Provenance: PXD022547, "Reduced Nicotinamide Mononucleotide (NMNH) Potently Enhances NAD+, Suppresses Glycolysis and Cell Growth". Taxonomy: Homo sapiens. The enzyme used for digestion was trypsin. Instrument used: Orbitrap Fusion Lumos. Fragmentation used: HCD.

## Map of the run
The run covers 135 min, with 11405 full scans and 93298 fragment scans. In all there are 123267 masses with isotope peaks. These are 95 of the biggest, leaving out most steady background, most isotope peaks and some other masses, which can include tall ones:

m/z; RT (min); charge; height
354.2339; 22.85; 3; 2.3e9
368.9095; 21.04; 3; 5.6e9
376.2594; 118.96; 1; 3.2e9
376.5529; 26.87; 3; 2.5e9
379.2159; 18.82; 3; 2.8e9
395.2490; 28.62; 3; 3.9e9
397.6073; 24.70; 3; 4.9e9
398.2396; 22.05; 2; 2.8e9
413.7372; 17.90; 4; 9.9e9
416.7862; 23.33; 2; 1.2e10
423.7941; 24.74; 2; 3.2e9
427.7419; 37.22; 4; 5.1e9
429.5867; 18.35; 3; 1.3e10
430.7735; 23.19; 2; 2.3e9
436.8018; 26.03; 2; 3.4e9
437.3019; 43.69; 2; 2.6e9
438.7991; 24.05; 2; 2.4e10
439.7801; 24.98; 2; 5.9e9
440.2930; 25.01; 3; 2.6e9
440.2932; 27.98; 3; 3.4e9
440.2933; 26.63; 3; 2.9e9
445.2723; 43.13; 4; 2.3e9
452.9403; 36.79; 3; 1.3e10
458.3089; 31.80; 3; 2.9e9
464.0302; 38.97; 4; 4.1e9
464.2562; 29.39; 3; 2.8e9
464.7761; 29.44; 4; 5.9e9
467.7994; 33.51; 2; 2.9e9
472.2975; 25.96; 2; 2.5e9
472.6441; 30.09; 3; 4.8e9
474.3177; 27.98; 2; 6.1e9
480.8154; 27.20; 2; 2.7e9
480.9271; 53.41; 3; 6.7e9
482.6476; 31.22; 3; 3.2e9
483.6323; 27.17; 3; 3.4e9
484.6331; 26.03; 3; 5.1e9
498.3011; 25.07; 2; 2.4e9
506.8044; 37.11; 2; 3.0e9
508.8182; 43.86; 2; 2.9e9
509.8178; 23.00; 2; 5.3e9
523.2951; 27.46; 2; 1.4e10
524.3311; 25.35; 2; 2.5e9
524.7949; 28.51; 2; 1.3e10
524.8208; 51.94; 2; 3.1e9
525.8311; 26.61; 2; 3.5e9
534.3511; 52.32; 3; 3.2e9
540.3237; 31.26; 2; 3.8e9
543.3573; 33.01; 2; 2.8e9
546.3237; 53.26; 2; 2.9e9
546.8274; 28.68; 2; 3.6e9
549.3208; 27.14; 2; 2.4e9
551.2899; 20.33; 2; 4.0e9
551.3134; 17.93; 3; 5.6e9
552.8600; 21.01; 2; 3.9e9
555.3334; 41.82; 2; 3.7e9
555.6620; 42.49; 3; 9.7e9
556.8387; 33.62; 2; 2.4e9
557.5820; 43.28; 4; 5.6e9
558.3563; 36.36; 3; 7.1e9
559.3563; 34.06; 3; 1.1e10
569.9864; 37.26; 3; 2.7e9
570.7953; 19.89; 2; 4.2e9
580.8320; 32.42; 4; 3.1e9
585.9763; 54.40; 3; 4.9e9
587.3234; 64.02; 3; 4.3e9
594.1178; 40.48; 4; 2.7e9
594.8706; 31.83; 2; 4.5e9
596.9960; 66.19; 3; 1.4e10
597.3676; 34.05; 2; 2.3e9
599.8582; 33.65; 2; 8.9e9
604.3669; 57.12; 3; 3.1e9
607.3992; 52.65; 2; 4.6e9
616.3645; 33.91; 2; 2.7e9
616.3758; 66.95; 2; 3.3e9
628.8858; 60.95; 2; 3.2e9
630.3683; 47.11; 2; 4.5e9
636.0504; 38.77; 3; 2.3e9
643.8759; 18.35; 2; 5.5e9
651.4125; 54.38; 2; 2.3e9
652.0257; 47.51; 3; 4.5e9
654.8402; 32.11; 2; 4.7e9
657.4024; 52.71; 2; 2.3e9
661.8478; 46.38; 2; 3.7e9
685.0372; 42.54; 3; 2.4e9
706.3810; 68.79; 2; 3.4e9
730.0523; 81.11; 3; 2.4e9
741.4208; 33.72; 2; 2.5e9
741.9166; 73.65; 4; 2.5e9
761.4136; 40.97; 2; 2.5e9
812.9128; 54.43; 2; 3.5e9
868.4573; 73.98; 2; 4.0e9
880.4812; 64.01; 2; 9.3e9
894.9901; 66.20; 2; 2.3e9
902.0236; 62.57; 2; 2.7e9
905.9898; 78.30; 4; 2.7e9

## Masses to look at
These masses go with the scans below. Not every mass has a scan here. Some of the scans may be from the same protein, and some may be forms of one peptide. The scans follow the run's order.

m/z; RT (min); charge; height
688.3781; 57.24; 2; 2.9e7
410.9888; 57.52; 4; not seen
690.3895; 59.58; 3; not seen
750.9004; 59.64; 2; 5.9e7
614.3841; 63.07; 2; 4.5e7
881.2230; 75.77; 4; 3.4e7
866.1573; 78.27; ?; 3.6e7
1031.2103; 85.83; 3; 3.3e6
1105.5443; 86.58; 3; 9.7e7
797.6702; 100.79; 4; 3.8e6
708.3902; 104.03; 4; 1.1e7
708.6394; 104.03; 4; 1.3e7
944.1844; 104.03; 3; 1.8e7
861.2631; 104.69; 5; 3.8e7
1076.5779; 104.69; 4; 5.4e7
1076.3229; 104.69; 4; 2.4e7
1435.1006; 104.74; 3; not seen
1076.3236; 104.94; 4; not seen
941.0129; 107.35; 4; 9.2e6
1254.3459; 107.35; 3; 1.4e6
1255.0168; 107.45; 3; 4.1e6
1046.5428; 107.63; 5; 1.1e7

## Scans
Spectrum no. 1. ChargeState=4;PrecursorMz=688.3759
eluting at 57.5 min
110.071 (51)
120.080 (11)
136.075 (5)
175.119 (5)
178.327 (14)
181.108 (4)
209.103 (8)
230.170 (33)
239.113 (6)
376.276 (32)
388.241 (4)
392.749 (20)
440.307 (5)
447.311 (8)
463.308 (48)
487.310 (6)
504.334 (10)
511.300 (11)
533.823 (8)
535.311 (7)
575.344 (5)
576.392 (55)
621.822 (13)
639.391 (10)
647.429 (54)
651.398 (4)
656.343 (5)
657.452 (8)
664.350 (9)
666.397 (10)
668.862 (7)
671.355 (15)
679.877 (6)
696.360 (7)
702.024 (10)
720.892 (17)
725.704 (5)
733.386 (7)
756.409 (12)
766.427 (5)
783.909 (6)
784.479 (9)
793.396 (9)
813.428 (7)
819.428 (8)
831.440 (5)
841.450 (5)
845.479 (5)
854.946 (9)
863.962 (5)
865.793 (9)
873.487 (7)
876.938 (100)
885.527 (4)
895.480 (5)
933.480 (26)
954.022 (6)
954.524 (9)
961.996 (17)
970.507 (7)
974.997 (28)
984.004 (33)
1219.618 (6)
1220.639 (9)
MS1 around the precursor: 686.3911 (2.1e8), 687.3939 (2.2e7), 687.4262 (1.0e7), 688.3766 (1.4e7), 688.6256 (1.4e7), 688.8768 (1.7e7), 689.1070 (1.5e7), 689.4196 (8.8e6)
Fragment annotation: 376.28 y1 +K[TMT6plex], 463.31 y2 +S, 576.39 y3 +L, 647.43 y4 +A, 392.75 y5 2+ +H, 885.53 y6 +T, 388.24 b2 +[TMT6plex]-SA, 535.31 b3 +F, 664.35 b4 +E, 793.40 b5 +E, 668.86 b8 2+ +EGK[TMT6plex], 733.39 b9 2+ +E, 783.91 b10 2+ +T, 819.43 b11 2+ +A, 876.94 b12 2+ +D, 933.48 b13 2+ +I, 984.00 b14 2+ +T, 702.02 b15 3+ +H, 725.70 b16 3+ +A, 975.00 b14-H2O 2+, 181.11 int HA-CO, 209.10 int HA, 239.11 int TH, 487.31 int K[TMT6plex]E, 110.07 imm H, 120.08 imm F, 230.17 intact tag
Shortlist:
1) [TMT6plex]-SAFEEEGK[TMT6plex]ETADITHALSK[TMT6plex] (high, 99%)
Protein: Rab3 GTPase-activating protein catalytic subunit (RAB3GAP1, Q15042)

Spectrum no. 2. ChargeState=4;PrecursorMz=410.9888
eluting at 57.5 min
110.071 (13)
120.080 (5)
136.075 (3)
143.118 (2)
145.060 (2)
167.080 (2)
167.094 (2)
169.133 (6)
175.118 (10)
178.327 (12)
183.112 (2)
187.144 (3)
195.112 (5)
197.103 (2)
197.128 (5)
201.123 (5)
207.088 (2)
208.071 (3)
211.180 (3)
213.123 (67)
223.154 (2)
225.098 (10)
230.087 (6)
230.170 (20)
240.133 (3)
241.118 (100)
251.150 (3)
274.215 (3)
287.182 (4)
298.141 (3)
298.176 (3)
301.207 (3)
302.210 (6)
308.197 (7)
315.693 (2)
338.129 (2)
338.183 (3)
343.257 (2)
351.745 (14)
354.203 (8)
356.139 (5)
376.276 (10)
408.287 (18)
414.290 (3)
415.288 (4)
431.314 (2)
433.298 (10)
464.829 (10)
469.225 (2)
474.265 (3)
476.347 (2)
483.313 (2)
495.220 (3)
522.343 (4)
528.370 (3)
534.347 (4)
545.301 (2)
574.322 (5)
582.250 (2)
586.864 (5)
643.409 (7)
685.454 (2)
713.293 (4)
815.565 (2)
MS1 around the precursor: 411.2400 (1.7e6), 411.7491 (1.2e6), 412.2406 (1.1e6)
Fragment annotation: 175.12 y1 +R, 351.75 y4 2+ +GK[TMT6plex]L, 815.57 y5 +L, 408.29 y5 2+, 464.83 y6 2+ +I, 522.34 y7 2+ +D, 586.86 y8 2+ +E, 643.41 y9 2+ +L, 356.14 b3 +MSH, 469.23 b4 +L, 713.29 b6 +ED, 685.45 y4-NH3, 338.13 b3-H2O, 338.18 int SHL, 495.22 int HLED, 528.37 int LGK[TMT6plex], 110.07 imm H, 230.17 intact tag
Shortlist:
1) MSHLEDILGK[TMT6plex]LR (high, 99%)
Protein: SUN domain-containing protein 1 (SUN1, O94901)

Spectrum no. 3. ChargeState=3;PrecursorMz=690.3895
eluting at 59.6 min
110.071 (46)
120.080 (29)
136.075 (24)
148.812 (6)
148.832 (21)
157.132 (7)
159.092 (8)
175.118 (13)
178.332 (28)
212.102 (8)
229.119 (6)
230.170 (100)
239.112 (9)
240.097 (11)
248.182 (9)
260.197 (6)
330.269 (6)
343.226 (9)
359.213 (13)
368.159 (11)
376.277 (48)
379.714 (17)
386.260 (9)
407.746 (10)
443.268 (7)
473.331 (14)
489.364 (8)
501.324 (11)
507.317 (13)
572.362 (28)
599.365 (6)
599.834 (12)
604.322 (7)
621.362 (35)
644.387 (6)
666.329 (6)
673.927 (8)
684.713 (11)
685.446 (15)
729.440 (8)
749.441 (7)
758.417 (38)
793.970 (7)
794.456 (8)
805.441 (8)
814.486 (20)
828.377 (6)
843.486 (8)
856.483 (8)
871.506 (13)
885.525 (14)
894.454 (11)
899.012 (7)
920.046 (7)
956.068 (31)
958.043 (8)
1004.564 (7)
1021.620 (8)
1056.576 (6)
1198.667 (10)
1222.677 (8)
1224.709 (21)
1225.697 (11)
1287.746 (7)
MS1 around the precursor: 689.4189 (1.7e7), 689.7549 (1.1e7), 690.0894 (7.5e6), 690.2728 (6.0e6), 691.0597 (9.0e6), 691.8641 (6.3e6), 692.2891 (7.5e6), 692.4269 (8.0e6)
Fragment annotation: 376.28 y1 +K[TMT6plex], 507.32 y2 +M, 621.36 y3 +N, 758.42 y4 +H, 379.71 y4 2+, 871.51 y5 +L, 1056.58 y7 +NA, 501.32 b2 +[TMT6plex]-K[Lactyl]A, 572.36 b3 +A, 685.45 b4 +L, 343.23 b4 2+, 814.49 b5 +E, 407.75 b5 2+, 885.53 b6 +A, 443.27 b6 2+, 1198.67 b9 +QNA, 599.83 b9 2+, 473.33 a2, 684.71 p-NH3 3+, 110.07 imm H, 230.17 intact tag
Shortlist:
1) [TMT6plex]-K[Lactyl]AALEAQNALHNMK[TMT6plex] (medium, 75%)
Protein: CUGBP Elav-like family member 1 (CELF1, Q92879), if the peptide is right

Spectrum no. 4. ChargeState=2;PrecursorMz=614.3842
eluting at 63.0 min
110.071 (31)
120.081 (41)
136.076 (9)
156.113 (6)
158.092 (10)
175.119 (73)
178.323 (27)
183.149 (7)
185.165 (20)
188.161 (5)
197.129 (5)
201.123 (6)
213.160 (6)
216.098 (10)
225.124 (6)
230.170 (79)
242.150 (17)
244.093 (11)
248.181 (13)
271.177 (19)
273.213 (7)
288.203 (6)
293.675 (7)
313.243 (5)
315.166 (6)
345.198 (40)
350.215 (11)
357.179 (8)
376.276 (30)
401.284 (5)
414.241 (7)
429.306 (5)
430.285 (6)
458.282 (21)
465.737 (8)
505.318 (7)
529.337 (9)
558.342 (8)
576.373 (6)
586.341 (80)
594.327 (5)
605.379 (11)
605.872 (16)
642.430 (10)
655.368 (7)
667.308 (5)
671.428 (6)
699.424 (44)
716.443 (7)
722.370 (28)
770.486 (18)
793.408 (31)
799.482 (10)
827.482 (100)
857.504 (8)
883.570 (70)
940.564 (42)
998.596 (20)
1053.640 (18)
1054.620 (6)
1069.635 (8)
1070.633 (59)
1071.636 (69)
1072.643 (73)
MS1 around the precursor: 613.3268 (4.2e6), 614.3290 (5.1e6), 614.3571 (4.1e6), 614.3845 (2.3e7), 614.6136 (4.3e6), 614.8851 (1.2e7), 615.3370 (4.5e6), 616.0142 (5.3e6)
Fragment annotation: 175.12 y1 +R, 288.20 y2 +L, 401.28 y3 +I, 642.43 y5 +LQ, 770.49 y6 +Q, 883.57 y7 +L, 345.20 b1 +[TMT6plex]-D, 458.28 b2 +L, 586.34 b3 +Q, 699.42 b4 +L, 827.48 b5 +Q, 940.56 b6 +I, 1053.64 b7 +L, 158.09 y1-NH3, 271.18 y2-NH3, 430.29 a2, 558.34 a3, 671.43 a4, 799.48 a5, 605.38 p-H2O 2+, 605.87 p-NH3 2+, 242.15 int LQ, 230.17 intact tag
Shortlist:
1) [TMT6plex]-DLQLQILR (high, 99%)
Protein: SUN domain-containing protein 1 (SUN1, O94901)

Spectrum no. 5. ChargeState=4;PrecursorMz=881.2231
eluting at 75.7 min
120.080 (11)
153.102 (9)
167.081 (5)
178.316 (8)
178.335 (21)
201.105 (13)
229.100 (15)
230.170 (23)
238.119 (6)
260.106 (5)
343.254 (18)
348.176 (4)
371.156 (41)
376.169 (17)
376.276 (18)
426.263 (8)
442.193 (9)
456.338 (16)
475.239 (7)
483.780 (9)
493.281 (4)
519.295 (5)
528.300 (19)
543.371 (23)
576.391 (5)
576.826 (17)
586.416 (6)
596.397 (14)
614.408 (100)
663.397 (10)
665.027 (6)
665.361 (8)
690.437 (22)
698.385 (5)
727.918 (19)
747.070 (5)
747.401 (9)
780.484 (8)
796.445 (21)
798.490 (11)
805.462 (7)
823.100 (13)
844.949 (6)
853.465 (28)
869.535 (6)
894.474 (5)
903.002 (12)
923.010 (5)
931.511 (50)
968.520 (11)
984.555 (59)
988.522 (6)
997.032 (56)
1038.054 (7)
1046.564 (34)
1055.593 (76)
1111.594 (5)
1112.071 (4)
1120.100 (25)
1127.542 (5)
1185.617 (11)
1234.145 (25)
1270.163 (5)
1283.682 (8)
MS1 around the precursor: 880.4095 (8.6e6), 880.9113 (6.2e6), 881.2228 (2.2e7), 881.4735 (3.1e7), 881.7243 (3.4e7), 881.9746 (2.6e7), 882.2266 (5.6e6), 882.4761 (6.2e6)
Fragment annotation: none
Shortlist: unknown

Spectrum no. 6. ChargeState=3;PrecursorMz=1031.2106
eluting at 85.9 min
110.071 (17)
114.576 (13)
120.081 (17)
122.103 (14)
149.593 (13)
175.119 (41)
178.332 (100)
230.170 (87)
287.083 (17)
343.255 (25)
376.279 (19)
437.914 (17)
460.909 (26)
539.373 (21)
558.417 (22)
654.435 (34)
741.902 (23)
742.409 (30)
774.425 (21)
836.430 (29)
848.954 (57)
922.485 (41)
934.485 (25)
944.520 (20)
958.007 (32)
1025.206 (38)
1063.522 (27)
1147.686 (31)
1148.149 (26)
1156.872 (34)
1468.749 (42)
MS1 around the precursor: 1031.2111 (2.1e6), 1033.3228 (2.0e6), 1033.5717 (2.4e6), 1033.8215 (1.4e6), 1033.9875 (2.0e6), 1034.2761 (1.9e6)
Fragment annotation: 175.12 y1 +R, 934.49 y10, 1063.52 y11 +E, 343.26 b1 +[TMT6plex]-L, 836.43 b5, 741.90 b9 2+, 848.95 b11 2+ +VD, 922.49 b12 2+ +F, 958.01 b13 2+ +A, 1025.21 p-NH3 3+, 120.08 imm F, 230.17 intact tag, 742.41 b9 2+ iso1
Shortlist:
1) [TMT6plex]-LYSQDK[TMT6plex]TGMVDFALESGGGSILSTR isolated at M+1 (fairly high, 90%)
Protein: SUN domain-containing protein 1 (SUN1, O94901)

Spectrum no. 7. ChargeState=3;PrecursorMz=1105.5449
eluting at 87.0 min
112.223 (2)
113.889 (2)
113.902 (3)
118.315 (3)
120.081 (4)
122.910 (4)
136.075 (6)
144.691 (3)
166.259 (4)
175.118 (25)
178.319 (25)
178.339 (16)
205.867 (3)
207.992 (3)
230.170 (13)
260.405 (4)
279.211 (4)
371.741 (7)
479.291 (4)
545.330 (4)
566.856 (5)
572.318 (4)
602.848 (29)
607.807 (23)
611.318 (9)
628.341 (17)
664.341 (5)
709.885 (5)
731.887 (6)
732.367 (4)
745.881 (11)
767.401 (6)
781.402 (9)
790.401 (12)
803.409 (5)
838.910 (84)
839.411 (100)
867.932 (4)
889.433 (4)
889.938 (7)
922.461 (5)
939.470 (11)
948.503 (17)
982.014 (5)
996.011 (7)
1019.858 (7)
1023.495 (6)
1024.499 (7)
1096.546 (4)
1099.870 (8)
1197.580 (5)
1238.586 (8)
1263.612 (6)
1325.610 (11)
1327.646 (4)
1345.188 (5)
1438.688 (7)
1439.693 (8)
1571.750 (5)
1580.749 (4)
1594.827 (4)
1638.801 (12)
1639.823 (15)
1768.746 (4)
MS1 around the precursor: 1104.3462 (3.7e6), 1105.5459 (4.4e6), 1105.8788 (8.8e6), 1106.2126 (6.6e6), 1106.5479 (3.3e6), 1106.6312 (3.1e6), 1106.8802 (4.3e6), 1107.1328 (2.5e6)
Fragment annotation: none
Shortlist: unassigned

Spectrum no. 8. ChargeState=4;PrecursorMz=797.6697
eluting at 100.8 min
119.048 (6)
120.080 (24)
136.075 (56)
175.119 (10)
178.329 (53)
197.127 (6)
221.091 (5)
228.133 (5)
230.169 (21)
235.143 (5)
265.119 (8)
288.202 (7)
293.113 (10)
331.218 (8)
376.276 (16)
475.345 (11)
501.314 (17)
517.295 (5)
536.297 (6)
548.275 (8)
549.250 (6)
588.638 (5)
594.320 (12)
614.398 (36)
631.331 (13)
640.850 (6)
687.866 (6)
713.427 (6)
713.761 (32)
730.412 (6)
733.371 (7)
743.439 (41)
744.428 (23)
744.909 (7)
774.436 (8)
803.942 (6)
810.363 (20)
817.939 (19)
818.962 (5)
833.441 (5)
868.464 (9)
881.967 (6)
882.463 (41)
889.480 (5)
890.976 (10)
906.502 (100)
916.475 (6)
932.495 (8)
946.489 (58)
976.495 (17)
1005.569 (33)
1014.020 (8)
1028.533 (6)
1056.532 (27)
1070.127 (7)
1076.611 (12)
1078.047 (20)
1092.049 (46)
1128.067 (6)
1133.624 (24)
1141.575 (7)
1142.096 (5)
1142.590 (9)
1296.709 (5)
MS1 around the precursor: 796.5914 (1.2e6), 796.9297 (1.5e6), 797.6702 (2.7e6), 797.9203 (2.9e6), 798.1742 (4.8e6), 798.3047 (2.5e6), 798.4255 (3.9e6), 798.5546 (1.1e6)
Fragment annotation: 175.12 y1 +R, 288.20 y2 +L, 501.31 y4 +NV, 614.40 y5 +I, 743.44 y6 +E, 906.50 y7 +Y, 1005.57 y8 +V, 1076.61 y9 +A, 1133.62 y10 +G, 976.50 b6, 687.87 b9 2+ +LRE, 817.94 b11 2+ +LF, 882.46 b12 2+ +E, 588.64 b12 3+, 946.49 b13 2+ +Q, 631.33 b13 3+, 1056.53 b15 2+ +YG, 1092.05 b16 2+ +A, 1141.58 b17 2+ +V, 889.48 y7-NH3, 221.09 int YG, 228.13 int IN, 265.12 int YE-CO, 293.11 int YE, 120.08 imm F, 136.08 imm Y, 230.17 intact tag
Shortlist:
1) TWSEK[TMT6plex]DLRELFEQYGAVYEINVLR (high, 99%)
Protein: CUGBP Elav-like family member 1 (CELF1, Q92879)

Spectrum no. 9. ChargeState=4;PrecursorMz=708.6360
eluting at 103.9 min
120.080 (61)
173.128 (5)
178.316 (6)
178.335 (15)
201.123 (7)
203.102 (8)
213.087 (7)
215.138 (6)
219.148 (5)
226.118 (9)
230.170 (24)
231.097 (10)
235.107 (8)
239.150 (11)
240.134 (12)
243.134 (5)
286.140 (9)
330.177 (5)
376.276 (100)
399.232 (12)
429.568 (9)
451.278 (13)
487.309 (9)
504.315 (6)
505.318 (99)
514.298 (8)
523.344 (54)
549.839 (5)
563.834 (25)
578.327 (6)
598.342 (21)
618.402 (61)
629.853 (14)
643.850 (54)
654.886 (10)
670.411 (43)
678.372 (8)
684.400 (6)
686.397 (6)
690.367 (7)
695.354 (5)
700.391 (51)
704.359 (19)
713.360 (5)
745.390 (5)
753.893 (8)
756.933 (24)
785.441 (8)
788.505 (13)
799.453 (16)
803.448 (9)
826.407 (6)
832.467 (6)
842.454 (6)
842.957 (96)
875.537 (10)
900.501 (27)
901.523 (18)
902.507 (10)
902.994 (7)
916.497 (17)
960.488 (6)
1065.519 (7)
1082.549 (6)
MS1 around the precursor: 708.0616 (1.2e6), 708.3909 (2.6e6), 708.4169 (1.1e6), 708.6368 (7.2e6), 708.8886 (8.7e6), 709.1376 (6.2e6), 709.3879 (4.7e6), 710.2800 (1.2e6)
Fragment annotation: 376.28 y1 +K[TMT6plex], 523.34 y2 +F, 670.41 y3 +F, 799.45 y4 +E, 900.50 y5 +T, 451.28 b4 2+, 563.83 b6 2+ +PQ, 643.85 b7 2+ +C[Carbamidomethyl], 700.39 b8 2+ +L, 756.93 b9 2+ +L, 785.44 b10 2+ +G, 842.96 b11 2+ +D, 916.50 b12 2+ +F, 173.13 int VT-CO, 201.12 int VT, 203.10 int TE-CO, 213.09 int TE-H2O, 226.12 int PQ, 231.10 int TE, 286.14 int LGD, 120.08 imm F, 230.17 intact tag
Shortlist:
1) [TMT6plex]-K[TMT6plex]AENPQC[Carbamidomethyl]LLGDFVTEFFK[TMT6plex] isolated at M+1 (fairly high, 90%)
Protein: Rab3 GTPase-activating protein catalytic subunit (RAB3GAP1, Q15042)

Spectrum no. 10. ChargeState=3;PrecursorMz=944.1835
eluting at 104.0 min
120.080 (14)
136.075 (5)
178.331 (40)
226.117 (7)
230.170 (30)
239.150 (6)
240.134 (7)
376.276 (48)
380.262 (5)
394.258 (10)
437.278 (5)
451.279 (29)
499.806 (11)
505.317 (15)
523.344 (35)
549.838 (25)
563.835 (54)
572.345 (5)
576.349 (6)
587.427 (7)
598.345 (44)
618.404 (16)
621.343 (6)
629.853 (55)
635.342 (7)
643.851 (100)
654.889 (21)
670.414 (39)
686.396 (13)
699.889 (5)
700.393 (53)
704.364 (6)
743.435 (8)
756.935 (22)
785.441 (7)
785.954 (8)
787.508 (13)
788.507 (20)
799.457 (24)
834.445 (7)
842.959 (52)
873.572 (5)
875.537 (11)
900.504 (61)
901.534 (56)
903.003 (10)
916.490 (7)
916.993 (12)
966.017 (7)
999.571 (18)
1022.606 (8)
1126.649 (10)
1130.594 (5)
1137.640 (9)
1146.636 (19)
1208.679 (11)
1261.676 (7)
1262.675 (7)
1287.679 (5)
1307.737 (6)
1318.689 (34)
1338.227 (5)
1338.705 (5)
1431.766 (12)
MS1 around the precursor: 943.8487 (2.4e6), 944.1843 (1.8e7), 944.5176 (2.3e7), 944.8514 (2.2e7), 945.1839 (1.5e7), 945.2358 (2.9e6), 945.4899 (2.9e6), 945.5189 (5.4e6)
Fragment annotation: 376.28 y1 +K[TMT6plex], 523.34 y2 +F, 670.41 y3 +F, 799.46 y4 +E, 900.50 y5 +T, 999.57 y6 +V, 1146.64 y7 +F, 1261.68 y8 +D, 1318.69 y9 +G, 1431.77 y10 +L, 587.43 b1 +[TMT6plex]-K[TMT6plex], 787.51 b3 +AE, 394.26 b3 2+, 451.28 b4 2+ +N, 499.81 b5 2+ +P, 563.84 b6 2+ +Q, 643.85 b7 2+ +C[Carbamidomethyl], 700.39 b8 2+ +L, 756.94 b9 2+ +L, 785.44 b10 2+ +G, 842.96 b11 2+ +D, 916.49 b12 2+ +F, 635.34 b7-NH3 2+, 834.45 b11-NH3 2+, 226.12 int PQ, 120.08 imm F, 230.17 intact tag, 916.99 b12 2+ iso1, 1262.68 y8 iso1
Shortlist:
1) [TMT6plex]-K[TMT6plex]AENPQC[Carbamidomethyl]LLGDFVTEFFK[TMT6plex] (high, 99%)
Protein: Rab3 GTPase-activating protein catalytic subunit (RAB3GAP1, Q15042)

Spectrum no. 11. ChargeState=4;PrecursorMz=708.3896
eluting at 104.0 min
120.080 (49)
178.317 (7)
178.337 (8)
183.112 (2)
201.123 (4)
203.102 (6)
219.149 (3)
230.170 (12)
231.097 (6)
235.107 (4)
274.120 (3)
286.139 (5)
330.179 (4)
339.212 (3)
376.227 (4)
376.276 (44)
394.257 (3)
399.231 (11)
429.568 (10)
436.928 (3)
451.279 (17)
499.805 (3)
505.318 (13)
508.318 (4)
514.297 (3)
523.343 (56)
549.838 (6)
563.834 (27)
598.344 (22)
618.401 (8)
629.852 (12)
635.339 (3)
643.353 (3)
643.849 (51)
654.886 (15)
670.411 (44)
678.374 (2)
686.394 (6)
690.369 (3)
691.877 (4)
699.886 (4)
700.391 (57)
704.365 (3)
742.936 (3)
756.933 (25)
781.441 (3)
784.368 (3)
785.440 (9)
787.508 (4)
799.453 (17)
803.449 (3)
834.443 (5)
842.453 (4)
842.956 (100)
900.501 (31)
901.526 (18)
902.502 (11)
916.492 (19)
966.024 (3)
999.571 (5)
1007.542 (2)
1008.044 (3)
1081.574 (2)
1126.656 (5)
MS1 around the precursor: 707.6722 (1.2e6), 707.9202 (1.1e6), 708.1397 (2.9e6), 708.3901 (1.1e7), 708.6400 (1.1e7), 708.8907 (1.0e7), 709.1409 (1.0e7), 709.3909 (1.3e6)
The same neutral mass as scan 10, in a different charge state and at about the same time. Recurring here: scan 10's b11 2+, b12 2+, y1, y2, y3, y4, y5 and y6.
Fragment annotation: 376.28 y1 +K[TMT6plex], 523.34 y2 +F, 670.41 y3 +F, 799.45 y4 +E, 900.50 y5 +T, 999.57 y6 +V, 787.51 b3 +[TMT6plex]-K[TMT6plex]AE, 394.26 b3 2+, 451.28 b4 2+ +N, 499.81 b5 2+ +P, 1126.66 b6 +Q, 563.83 b6 2+, 643.85 b7 2+ +C[Carbamidomethyl], 700.39 b8 2+ +L, 756.93 b9 2+ +L, 785.44 b10 2+ +G, 842.96 b11 2+ +D, 916.49 b12 2+ +F, 966.02 b13 2+ +V, 781.44 y4-H2O, 635.34 b7-NH3 2+, 691.88 b8-NH3 2+, 834.44 b11-NH3 2+, 1007.54 b14-H2O 2+, 1008.04 b14-NH3 2+, 183.11 int VT-H2O, 201.12 int VT, 203.10 int TE-CO, 231.10 int TE, 274.12 int C[Carbamidomethyl]L, 286.14 int LGD, 120.08 imm F, 230.17 intact tag
Shortlist:
1) [TMT6plex]-K[TMT6plex]AENPQC[Carbamidomethyl]LLGDFVTEFFK[TMT6plex] (high, 99%)
Protein: Rab3 GTPase-activating protein catalytic subunit (RAB3GAP1, Q15042)

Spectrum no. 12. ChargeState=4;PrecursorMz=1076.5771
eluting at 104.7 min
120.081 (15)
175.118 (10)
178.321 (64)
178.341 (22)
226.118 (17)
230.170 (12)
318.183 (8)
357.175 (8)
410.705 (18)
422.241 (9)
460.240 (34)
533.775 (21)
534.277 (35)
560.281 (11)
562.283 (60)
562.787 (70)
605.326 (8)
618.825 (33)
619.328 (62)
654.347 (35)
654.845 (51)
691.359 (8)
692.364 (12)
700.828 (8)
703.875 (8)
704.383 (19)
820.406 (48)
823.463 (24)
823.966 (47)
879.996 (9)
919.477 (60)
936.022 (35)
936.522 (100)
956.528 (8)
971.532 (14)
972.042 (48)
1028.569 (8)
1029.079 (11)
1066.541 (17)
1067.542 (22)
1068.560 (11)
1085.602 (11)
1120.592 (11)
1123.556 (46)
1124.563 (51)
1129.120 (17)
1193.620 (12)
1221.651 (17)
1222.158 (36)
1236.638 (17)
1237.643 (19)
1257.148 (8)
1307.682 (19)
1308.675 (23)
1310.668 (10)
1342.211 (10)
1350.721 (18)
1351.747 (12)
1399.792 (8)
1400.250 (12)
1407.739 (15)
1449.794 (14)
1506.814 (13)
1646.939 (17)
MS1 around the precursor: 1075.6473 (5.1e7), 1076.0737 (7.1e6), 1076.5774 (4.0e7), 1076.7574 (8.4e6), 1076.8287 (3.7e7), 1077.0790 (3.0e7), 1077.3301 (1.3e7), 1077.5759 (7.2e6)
Fragment annotation: 175.12 y1 +R, 560.28 y5, 1449.79 y12, 823.46 y14 2+ +PV, 936.02 y16 2+ +PQ, 971.53 y17 2+ +A, 691.36 b4, 820.41 b5 +E, 919.48 b6 +V, 1066.54 b7 +F, 1123.56 b8 +G, 1236.64 b9 +L, 1307.68 b10 +A, 318.18 int FGL, 357.18 int QEV, 422.24 int PQPV, 120.08 imm F, 230.17 intact tag, 692.36 b4 iso1, 823.97 y14 2+ iso1, 936.52 y16 2+ iso1, 972.04 y17 2+ iso1, 1067.54 b7 iso1, 1124.56 b8 iso1, 1237.64 b9 iso1, 1308.68 b10 iso1
Shortlist:
1) [TMT6plex]-DAFQEVFGLAVVVGEAGQSNIAPQPVGYAAGLK[TMT6plex]GAQER isolated at M+1 (low, 50%)
2) [TMT6plex]-DAFQEVFGLAVVVGEAGQSN[Deamidated]IAPQPVGYAAGLK[TMT6plex]GAQER (very low, 35%)
3) [TMT6plex]-DAFQEVFGLAVVVGEAGQSNIAPQ[Deamidated]PVGYAAGLK[TMT6plex]GAQER (very low, 5%)
Protein: Protein PRRC1 (PRRC1, Q96M27)

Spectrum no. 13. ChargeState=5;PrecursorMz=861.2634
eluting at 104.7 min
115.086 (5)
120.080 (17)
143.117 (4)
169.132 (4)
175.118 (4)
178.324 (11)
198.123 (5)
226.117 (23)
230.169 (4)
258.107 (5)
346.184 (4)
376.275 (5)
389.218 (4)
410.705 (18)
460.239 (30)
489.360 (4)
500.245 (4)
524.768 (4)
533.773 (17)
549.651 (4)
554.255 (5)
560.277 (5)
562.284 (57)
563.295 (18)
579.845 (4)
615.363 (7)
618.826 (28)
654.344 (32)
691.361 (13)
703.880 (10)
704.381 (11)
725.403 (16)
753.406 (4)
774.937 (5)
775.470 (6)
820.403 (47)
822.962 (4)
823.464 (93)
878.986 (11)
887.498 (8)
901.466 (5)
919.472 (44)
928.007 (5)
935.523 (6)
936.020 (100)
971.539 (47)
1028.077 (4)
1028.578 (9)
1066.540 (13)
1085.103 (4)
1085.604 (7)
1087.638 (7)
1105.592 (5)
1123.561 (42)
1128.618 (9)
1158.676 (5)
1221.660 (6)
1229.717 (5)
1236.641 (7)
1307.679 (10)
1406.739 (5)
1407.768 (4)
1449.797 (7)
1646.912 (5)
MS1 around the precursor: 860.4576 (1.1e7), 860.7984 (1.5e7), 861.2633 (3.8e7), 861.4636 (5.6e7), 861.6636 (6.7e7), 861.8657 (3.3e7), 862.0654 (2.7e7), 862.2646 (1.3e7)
Fragment annotation: 175.12 y1 +R, 560.28 y5, 1087.64 y8 +GLK[TMT6plex], 1158.68 y9 +A, 579.85 y9 2+, 1229.72 y10 +A, 615.36 y10 2+, 1449.80 y12 +GY, 725.40 y12 2+, 774.94 y13 2+ +V, 823.46 y14 2+ +P, 887.50 y15 2+ +Q, 936.02 y16 2+ +P, 971.54 y17 2+ +A, 1028.08 y18 2+ +I, 1085.10 y19 2+ +N, 1128.62 y20 2+ +S, 691.36 b4, 820.40 b5 +E, 919.47 b6 +V, 1066.54 b7 +F, 1123.56 b8 +G, 1236.64 b9 +L, 1307.68 b10 +A, 1406.74 b11 +V, 878.99 y15-NH3 2+, 901.47 b6-H2O, 198.12 int PQ-CO, 226.12 int PQ, 258.11 int QE, 389.22 int FGLA, 120.08 imm F, 230.17 intact tag, 1028.58 y18 2+ iso1, 1085.60 y19 2+ iso1
Shortlist:
1) [TMT6plex]-DAFQEVFGLAVVVGEAGQSNIAPQPVGYAAGLK[TMT6plex]GAQER (high, 99%)
Protein: Protein PRRC1 (PRRC1, Q96M27)

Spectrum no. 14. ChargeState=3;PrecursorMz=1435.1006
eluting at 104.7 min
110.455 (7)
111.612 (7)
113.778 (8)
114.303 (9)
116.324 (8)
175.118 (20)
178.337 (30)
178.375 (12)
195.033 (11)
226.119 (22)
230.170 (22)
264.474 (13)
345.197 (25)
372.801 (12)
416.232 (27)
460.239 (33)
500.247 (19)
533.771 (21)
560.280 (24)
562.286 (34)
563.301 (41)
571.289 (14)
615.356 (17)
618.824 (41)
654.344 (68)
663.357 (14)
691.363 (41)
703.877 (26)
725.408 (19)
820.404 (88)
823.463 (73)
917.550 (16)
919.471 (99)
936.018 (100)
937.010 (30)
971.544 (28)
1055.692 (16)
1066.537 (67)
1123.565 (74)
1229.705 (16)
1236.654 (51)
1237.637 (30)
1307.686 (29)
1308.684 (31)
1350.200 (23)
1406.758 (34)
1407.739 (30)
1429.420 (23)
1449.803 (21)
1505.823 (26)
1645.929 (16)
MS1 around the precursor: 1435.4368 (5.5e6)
Fragment annotation: 175.12 y1 +R, 560.28 y5, 917.55 y6 +K[TMT6plex], 1229.71 y10, 615.36 y10 2+, 1449.80 y12 +GY, 725.41 y12 2+, 1645.93 y14 +PV, 823.46 y14 2+, 936.02 y16 2+ +PQ, 971.54 y17 2+ +A, 345.20 b1 +[TMT6plex]-D, 416.23 b2 +A, 563.30 b3 +F, 691.36 b4 +Q, 820.40 b5 +E, 919.47 b6 +V, 1066.54 b7 +F, 1123.57 b8 +G, 1236.65 b9 +L, 1307.69 b10 +A, 1406.76 b11 +V, 1505.82 b12 +V, 226.12 int PQ, 230.17 intact tag, 1308.68 b10 iso1
Shortlist:
1) [TMT6plex]-DAFQEVFGLAVVVGEAGQSNIAPQPVGYAAGLK[TMT6plex]GAQER isolated at M+1 (fairly high, 85%)
2) [TMT6plex]-DAFQEVFGLAVVVGEAGQSN[Deamidated]IAPQPVGYAAGLK[TMT6plex]GAQER (very low, 10%)
A deamidated peptide is hard to tell from a heavier isotope of the unmodified one.
Protein: Protein PRRC1 (PRRC1, Q96M27)

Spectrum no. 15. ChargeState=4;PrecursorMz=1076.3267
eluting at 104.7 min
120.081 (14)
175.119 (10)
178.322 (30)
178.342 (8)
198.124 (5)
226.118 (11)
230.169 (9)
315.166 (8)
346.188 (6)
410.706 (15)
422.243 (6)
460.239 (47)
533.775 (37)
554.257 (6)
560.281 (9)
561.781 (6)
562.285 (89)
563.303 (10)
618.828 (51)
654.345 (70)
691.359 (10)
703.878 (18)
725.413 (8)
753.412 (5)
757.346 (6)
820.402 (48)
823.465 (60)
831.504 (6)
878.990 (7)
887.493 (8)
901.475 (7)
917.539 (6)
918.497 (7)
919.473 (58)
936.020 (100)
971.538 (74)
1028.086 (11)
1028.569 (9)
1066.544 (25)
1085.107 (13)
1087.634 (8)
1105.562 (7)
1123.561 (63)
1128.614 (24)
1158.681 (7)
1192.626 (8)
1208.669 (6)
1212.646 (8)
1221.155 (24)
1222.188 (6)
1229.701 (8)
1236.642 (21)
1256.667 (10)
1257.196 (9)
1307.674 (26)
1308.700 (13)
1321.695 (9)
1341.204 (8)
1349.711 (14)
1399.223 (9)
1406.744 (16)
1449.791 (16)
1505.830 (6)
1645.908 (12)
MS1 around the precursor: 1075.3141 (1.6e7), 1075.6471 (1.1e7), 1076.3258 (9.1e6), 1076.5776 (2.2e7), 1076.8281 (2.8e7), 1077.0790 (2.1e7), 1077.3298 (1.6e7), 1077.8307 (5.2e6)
Same neutral mass as scan 13, in a different charge state and at about the same time. Recurring here: scan 13's y12 2+, y14 2+, y15 2+, y16 2+, y17 2+, y18 2+, y19 2+ and y20 2+.
Fragment annotation: 175.12 y1 +R, 560.28 y5, 917.54 y6 +K[TMT6plex], 1087.63 y8 +GL, 1158.68 y9 +A, 1229.70 y10 +A, 1449.79 y12 +GY, 725.41 y12 2+, 1645.91 y14 +PV, 823.47 y14 2+, 887.49 y15 2+ +Q, 936.02 y16 2+ +P, 971.54 y17 2+ +A, 1028.09 y18 2+ +I, 1085.11 y19 2+ +N, 1128.61 y20 2+ +S, 1192.63 y21 2+ +Q, 1221.16 y22 2+ +G, 1256.67 y23 2+ +A, 1349.71 y25 2+ +GE, 1399.22 y26 2+ +V, 563.30 b3 +[TMT6plex]-DAF, 691.36 b4 +Q, 820.40 b5 +E, 919.47 b6 +V, 1066.54 b7 +F, 1123.56 b8 +G, 1236.64 b9 +L, 1307.67 b10 +A, 1406.74 b11 +V, 1505.83 b12 +V, 878.99 y15-NH3 2+, 1212.65 y22-NH3 2+, 1341.20 y25-NH3 2+, 901.48 b6-H2O, 1105.56 b8-H2O, 198.12 int PQ-CO, 226.12 int PQ, 315.17 int SNI, 120.08 imm F, 230.17 intact tag
Shortlist:
1) [TMT6plex]-DAFQEVFGLAVVVGEAGQSNIAPQPVGYAAGLK[TMT6plex]GAQER (high, 99%)
Protein: Protein PRRC1 (PRRC1, Q96M27)

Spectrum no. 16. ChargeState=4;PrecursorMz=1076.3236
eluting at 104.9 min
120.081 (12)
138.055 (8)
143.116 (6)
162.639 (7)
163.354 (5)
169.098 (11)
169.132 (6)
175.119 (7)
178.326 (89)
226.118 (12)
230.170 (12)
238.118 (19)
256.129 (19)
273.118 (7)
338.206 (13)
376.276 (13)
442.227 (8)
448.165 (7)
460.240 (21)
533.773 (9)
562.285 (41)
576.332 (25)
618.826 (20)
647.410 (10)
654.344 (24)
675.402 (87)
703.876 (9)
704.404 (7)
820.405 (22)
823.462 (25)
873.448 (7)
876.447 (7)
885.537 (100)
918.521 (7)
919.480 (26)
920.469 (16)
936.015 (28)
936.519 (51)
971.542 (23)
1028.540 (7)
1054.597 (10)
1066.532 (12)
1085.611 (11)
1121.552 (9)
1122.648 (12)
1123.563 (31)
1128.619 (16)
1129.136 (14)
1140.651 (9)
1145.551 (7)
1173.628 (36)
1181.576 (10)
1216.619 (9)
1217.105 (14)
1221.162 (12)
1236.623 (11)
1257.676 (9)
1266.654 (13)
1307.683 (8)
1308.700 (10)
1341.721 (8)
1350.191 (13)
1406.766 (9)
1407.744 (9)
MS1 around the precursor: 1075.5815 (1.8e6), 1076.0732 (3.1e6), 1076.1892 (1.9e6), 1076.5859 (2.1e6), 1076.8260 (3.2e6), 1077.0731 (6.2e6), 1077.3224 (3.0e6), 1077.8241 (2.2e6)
The same precursor as scan 15 and at about the same time. The peaks in common include that scan's b10, b11, y1, y14 2+, y16 2+, y17 2+, y20 2+ and y22 2+.
Fragment annotation: 175.12 y1 +R, 823.46 y14 2+, 936.02 y16 2+ +PQ, 971.54 y17 2+ +A, 1128.62 y20 2+ +SNI, 1221.16 y22 2+ +GQ, 820.41 b5, 919.48 b6 +V, 1066.53 b7 +F, 1123.56 b8 +G, 1307.68 b10 +LA, 1406.77 b11 +V, 1140.65 y9-H2O, 273.12 int GQS, 120.08 imm F, 230.17 intact tag, 936.52 y16 2+ iso1
Shortlist:
1) [TMT6plex]-DAFQEVFGLAVVVGEAGQSNIAPQPVGYAAGLK[TMT6plex]GAQER (fairly high, 90%)
Protein: Protein PRRC1 (PRRC1, Q96M27)

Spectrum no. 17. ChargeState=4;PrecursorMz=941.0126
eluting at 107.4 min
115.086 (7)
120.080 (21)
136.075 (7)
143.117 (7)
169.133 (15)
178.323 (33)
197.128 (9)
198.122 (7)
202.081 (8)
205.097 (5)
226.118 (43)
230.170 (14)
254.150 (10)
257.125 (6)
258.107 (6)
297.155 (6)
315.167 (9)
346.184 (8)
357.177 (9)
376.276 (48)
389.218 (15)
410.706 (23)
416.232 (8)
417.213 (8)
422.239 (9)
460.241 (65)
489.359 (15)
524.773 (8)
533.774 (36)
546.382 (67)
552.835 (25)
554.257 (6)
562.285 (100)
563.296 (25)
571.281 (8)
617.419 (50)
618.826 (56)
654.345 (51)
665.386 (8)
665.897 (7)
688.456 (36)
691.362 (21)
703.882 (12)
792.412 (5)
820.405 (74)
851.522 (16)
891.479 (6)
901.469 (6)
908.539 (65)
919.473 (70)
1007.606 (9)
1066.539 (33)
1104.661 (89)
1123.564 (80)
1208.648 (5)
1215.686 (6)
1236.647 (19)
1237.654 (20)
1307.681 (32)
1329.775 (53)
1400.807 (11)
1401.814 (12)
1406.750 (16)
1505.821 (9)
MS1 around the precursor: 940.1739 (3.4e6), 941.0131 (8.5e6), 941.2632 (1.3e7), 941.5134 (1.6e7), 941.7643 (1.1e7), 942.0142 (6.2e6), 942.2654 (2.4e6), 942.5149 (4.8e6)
Relative to scan 16, the neutral mass is about 541.24 Da lighter. The peaks in common include scan 16's b5, b6, b7, b8, b10 and b11. Moved by the same mass, divided by the ion's charge: that scan's y14 2+ to 552.84 (y9 2+ here), y16 2+ to 665.39 (y11 2+ here).
Fragment annotation: 376.28 y1 +K[TMT6plex], 489.36 y2 +L, 546.38 y3 +G, 617.42 y4 +A, 688.46 y5 +A, 851.52 y6 +Y, 908.54 y7 +G, 1007.61 y8 +V, 1104.66 y9 +P, 552.84 y9 2+, 1329.78 y11 +PQ, 665.39 y11 2+, 1400.81 y12 +A, 416.23 b2 +[TMT6plex]-DA, 691.36 b4 +FQ, 820.41 b5 +E, 919.47 b6 +V, 1066.54 b7 +F, 1123.56 b8 +G, 1236.65 b9 +L, 1307.68 b10 +A, 1406.75 b11 +V, 1505.82 b12 +V, 1215.69 y10-NH3, 901.47 b6-H2O, 792.41 a5, 891.48 a6, 1208.65 a9, 169.13 int PV-CO, 197.13 int PV, 198.12 int PQ-CO, 202.08 int SN, 205.10 int FG, 226.12 int PQ, 254.15 int PVG, 257.13 int AGQ, 258.11 int QE, 297.16 int APQ, 315.17 int SNI, 357.18 int QEV, 389.22 int FGLA, 417.21 int PVGY, 422.24 int PQPV, 120.08 imm F, 136.08 imm Y, 230.17 intact tag, 1237.65 b9 iso1, 1401.81 y12 iso1
Shortlist:
1) [TMT6plex]-DAFQEVFGLAVVVGEAGQSNIAPQPVGYAAGLK[TMT6plex] (high, 99%)
Protein: Protein PRRC1 (PRRC1, Q96M27)

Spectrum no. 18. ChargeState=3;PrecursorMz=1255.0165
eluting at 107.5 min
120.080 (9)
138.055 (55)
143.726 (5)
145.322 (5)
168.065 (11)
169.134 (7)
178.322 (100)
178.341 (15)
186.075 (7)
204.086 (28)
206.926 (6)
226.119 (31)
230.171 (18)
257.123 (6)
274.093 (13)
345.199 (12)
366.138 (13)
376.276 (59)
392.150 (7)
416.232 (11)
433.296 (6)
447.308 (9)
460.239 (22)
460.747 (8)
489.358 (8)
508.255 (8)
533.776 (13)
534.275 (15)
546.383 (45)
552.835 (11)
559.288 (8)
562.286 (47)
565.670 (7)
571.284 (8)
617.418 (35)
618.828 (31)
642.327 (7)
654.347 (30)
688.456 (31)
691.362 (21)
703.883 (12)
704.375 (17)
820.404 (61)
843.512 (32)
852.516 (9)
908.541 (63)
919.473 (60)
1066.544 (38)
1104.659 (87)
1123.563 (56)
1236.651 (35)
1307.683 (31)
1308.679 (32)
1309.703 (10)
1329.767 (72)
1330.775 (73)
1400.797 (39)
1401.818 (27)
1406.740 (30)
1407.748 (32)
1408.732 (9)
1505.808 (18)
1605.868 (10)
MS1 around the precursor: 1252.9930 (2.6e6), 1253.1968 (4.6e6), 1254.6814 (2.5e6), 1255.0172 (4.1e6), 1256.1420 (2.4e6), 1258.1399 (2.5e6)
Fragment annotation: 376.28 y1 +K[TMT6plex], 489.36 y2 +L, 546.38 y3 +G, 617.42 y4 +A, 688.46 y5 +A, 908.54 y7 +GY, 1104.66 y9 +PV, 552.84 y9 2+, 1329.77 y11 +PQ, 1400.80 y12 +A, 345.20 b1 +[TMT6plex]-D, 416.23 b2 +A, 691.36 b4 +FQ, 820.40 b5 +E, 919.47 b6 +V, 1066.54 b7 +F, 1123.56 b8 +G, 1236.65 b9 +L, 1307.68 b10 +A, 1406.74 b11 +V, 1505.81 b12 +V, 226.12 int PQ, 257.12 int AGQ, 559.29 int PVGYAA, 642.33 int PQPVGY, 120.08 imm F, 230.17 intact tag, 1308.68 b10 iso1, 1330.78 y11 iso1, 1407.75 b11 iso1
Shortlist:
1) [TMT6plex]-DAFQEVFGLAVVVGEAGQSNIAPQPVGYAAGLK[TMT6plex] isolated at M+2 (high, 99%)
Protein: Protein PRRC1 (PRRC1, Q96M27)

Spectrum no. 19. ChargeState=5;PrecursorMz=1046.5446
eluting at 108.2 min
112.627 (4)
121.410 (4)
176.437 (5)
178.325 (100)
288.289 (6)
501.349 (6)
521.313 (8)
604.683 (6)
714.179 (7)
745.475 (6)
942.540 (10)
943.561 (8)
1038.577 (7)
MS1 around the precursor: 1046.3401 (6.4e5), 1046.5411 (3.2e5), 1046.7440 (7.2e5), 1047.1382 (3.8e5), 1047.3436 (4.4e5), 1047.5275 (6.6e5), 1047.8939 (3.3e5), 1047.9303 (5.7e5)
Fragment annotation: none
Shortlist: no confident match

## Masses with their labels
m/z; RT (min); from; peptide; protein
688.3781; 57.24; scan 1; [TMT6plex]-SAFEEEGK[TMT6plex]ETADITHALSK[TMT6plex]; RAB3GAP1
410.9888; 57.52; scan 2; MSHLEDILGK[TMT6plex]LR; SUN1
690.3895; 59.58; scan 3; [TMT6plex]-K[Lactyl]AALEAQNALHNMK[TMT6plex] (uncertain); CELF1, if the peptide is right
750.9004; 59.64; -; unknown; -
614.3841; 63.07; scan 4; [TMT6plex]-DLQLQILR; SUN1
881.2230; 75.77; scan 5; unknown; -
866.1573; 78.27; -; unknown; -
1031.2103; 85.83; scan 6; [TMT6plex]-LYSQDK[TMT6plex]TGMVDFALESGGGSILSTR isolated at M+1; SUN1
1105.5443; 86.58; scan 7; unknown; -
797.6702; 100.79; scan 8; TWSEK[TMT6plex]DLRELFEQYGAVYEINVLR; CELF1
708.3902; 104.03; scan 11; [TMT6plex]-K[TMT6plex]AENPQC[Carbamidomethyl]LLGDFVTEFFK[TMT6plex]; RAB3GAP1
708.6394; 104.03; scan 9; [TMT6plex]-K[TMT6plex]AENPQC[Carbamidomethyl]LLGDFVTEFFK[TMT6plex] isolated at M+1; RAB3GAP1
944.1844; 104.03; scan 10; [TMT6plex]-K[TMT6plex]AENPQC[Carbamidomethyl]LLGDFVTEFFK[TMT6plex]; RAB3GAP1
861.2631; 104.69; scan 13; [TMT6plex]-DAFQEVFGLAVVVGEAGQSNIAPQPVGYAAGLK[TMT6plex]GAQER; PRRC1
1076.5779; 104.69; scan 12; [TMT6plex]-DAFQEVFGLAVVVGEAGQSNIAPQPVGYAAGLK[TMT6plex]GAQER isolated at M+1 (modification uncertain); PRRC1
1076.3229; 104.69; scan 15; [TMT6plex]-DAFQEVFGLAVVVGEAGQSNIAPQPVGYAAGLK[TMT6plex]GAQER; PRRC1
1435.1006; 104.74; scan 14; [TMT6plex]-DAFQEVFGLAVVVGEAGQSNIAPQPVGYAAGLK[TMT6plex]GAQER isolated at M+1; PRRC1
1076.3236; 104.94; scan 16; [TMT6plex]-DAFQEVFGLAVVVGEAGQSNIAPQPVGYAAGLK[TMT6plex]GAQER; PRRC1
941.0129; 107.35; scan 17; [TMT6plex]-DAFQEVFGLAVVVGEAGQSNIAPQPVGYAAGLK[TMT6plex]; PRRC1
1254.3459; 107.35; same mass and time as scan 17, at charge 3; [TMT6plex]-DAFQEVFGLAVVVGEAGQSNIAPQPVGYAAGLK[TMT6plex]; PRRC1
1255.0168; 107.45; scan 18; [TMT6plex]-DAFQEVFGLAVVVGEAGQSNIAPQPVGYAAGLK[TMT6plex] isolated at M+2; PRRC1
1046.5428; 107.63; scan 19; unknown; -

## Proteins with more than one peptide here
- Scans 1, 9, 10 and 11: 2 peptides of Rab3 GTPase-activating protein catalytic subunit (RAB3GAP1, Q15042). These scans cover residues 316-333 and 348-366 of its 981 residues.
- Scans 2, 4 and 6: 3 peptides of SUN domain-containing protein 1 (SUN1, O94901). These scans cover residues 435-446, 553-560 and 605-629 of its 785 residues.
- Scans 12, 13, 14, 15, 16, 17 and 18: 2 peptides of Protein PRRC1 (PRRC1, Q96M27). These scans cover residues 275-312 of its 445 residues.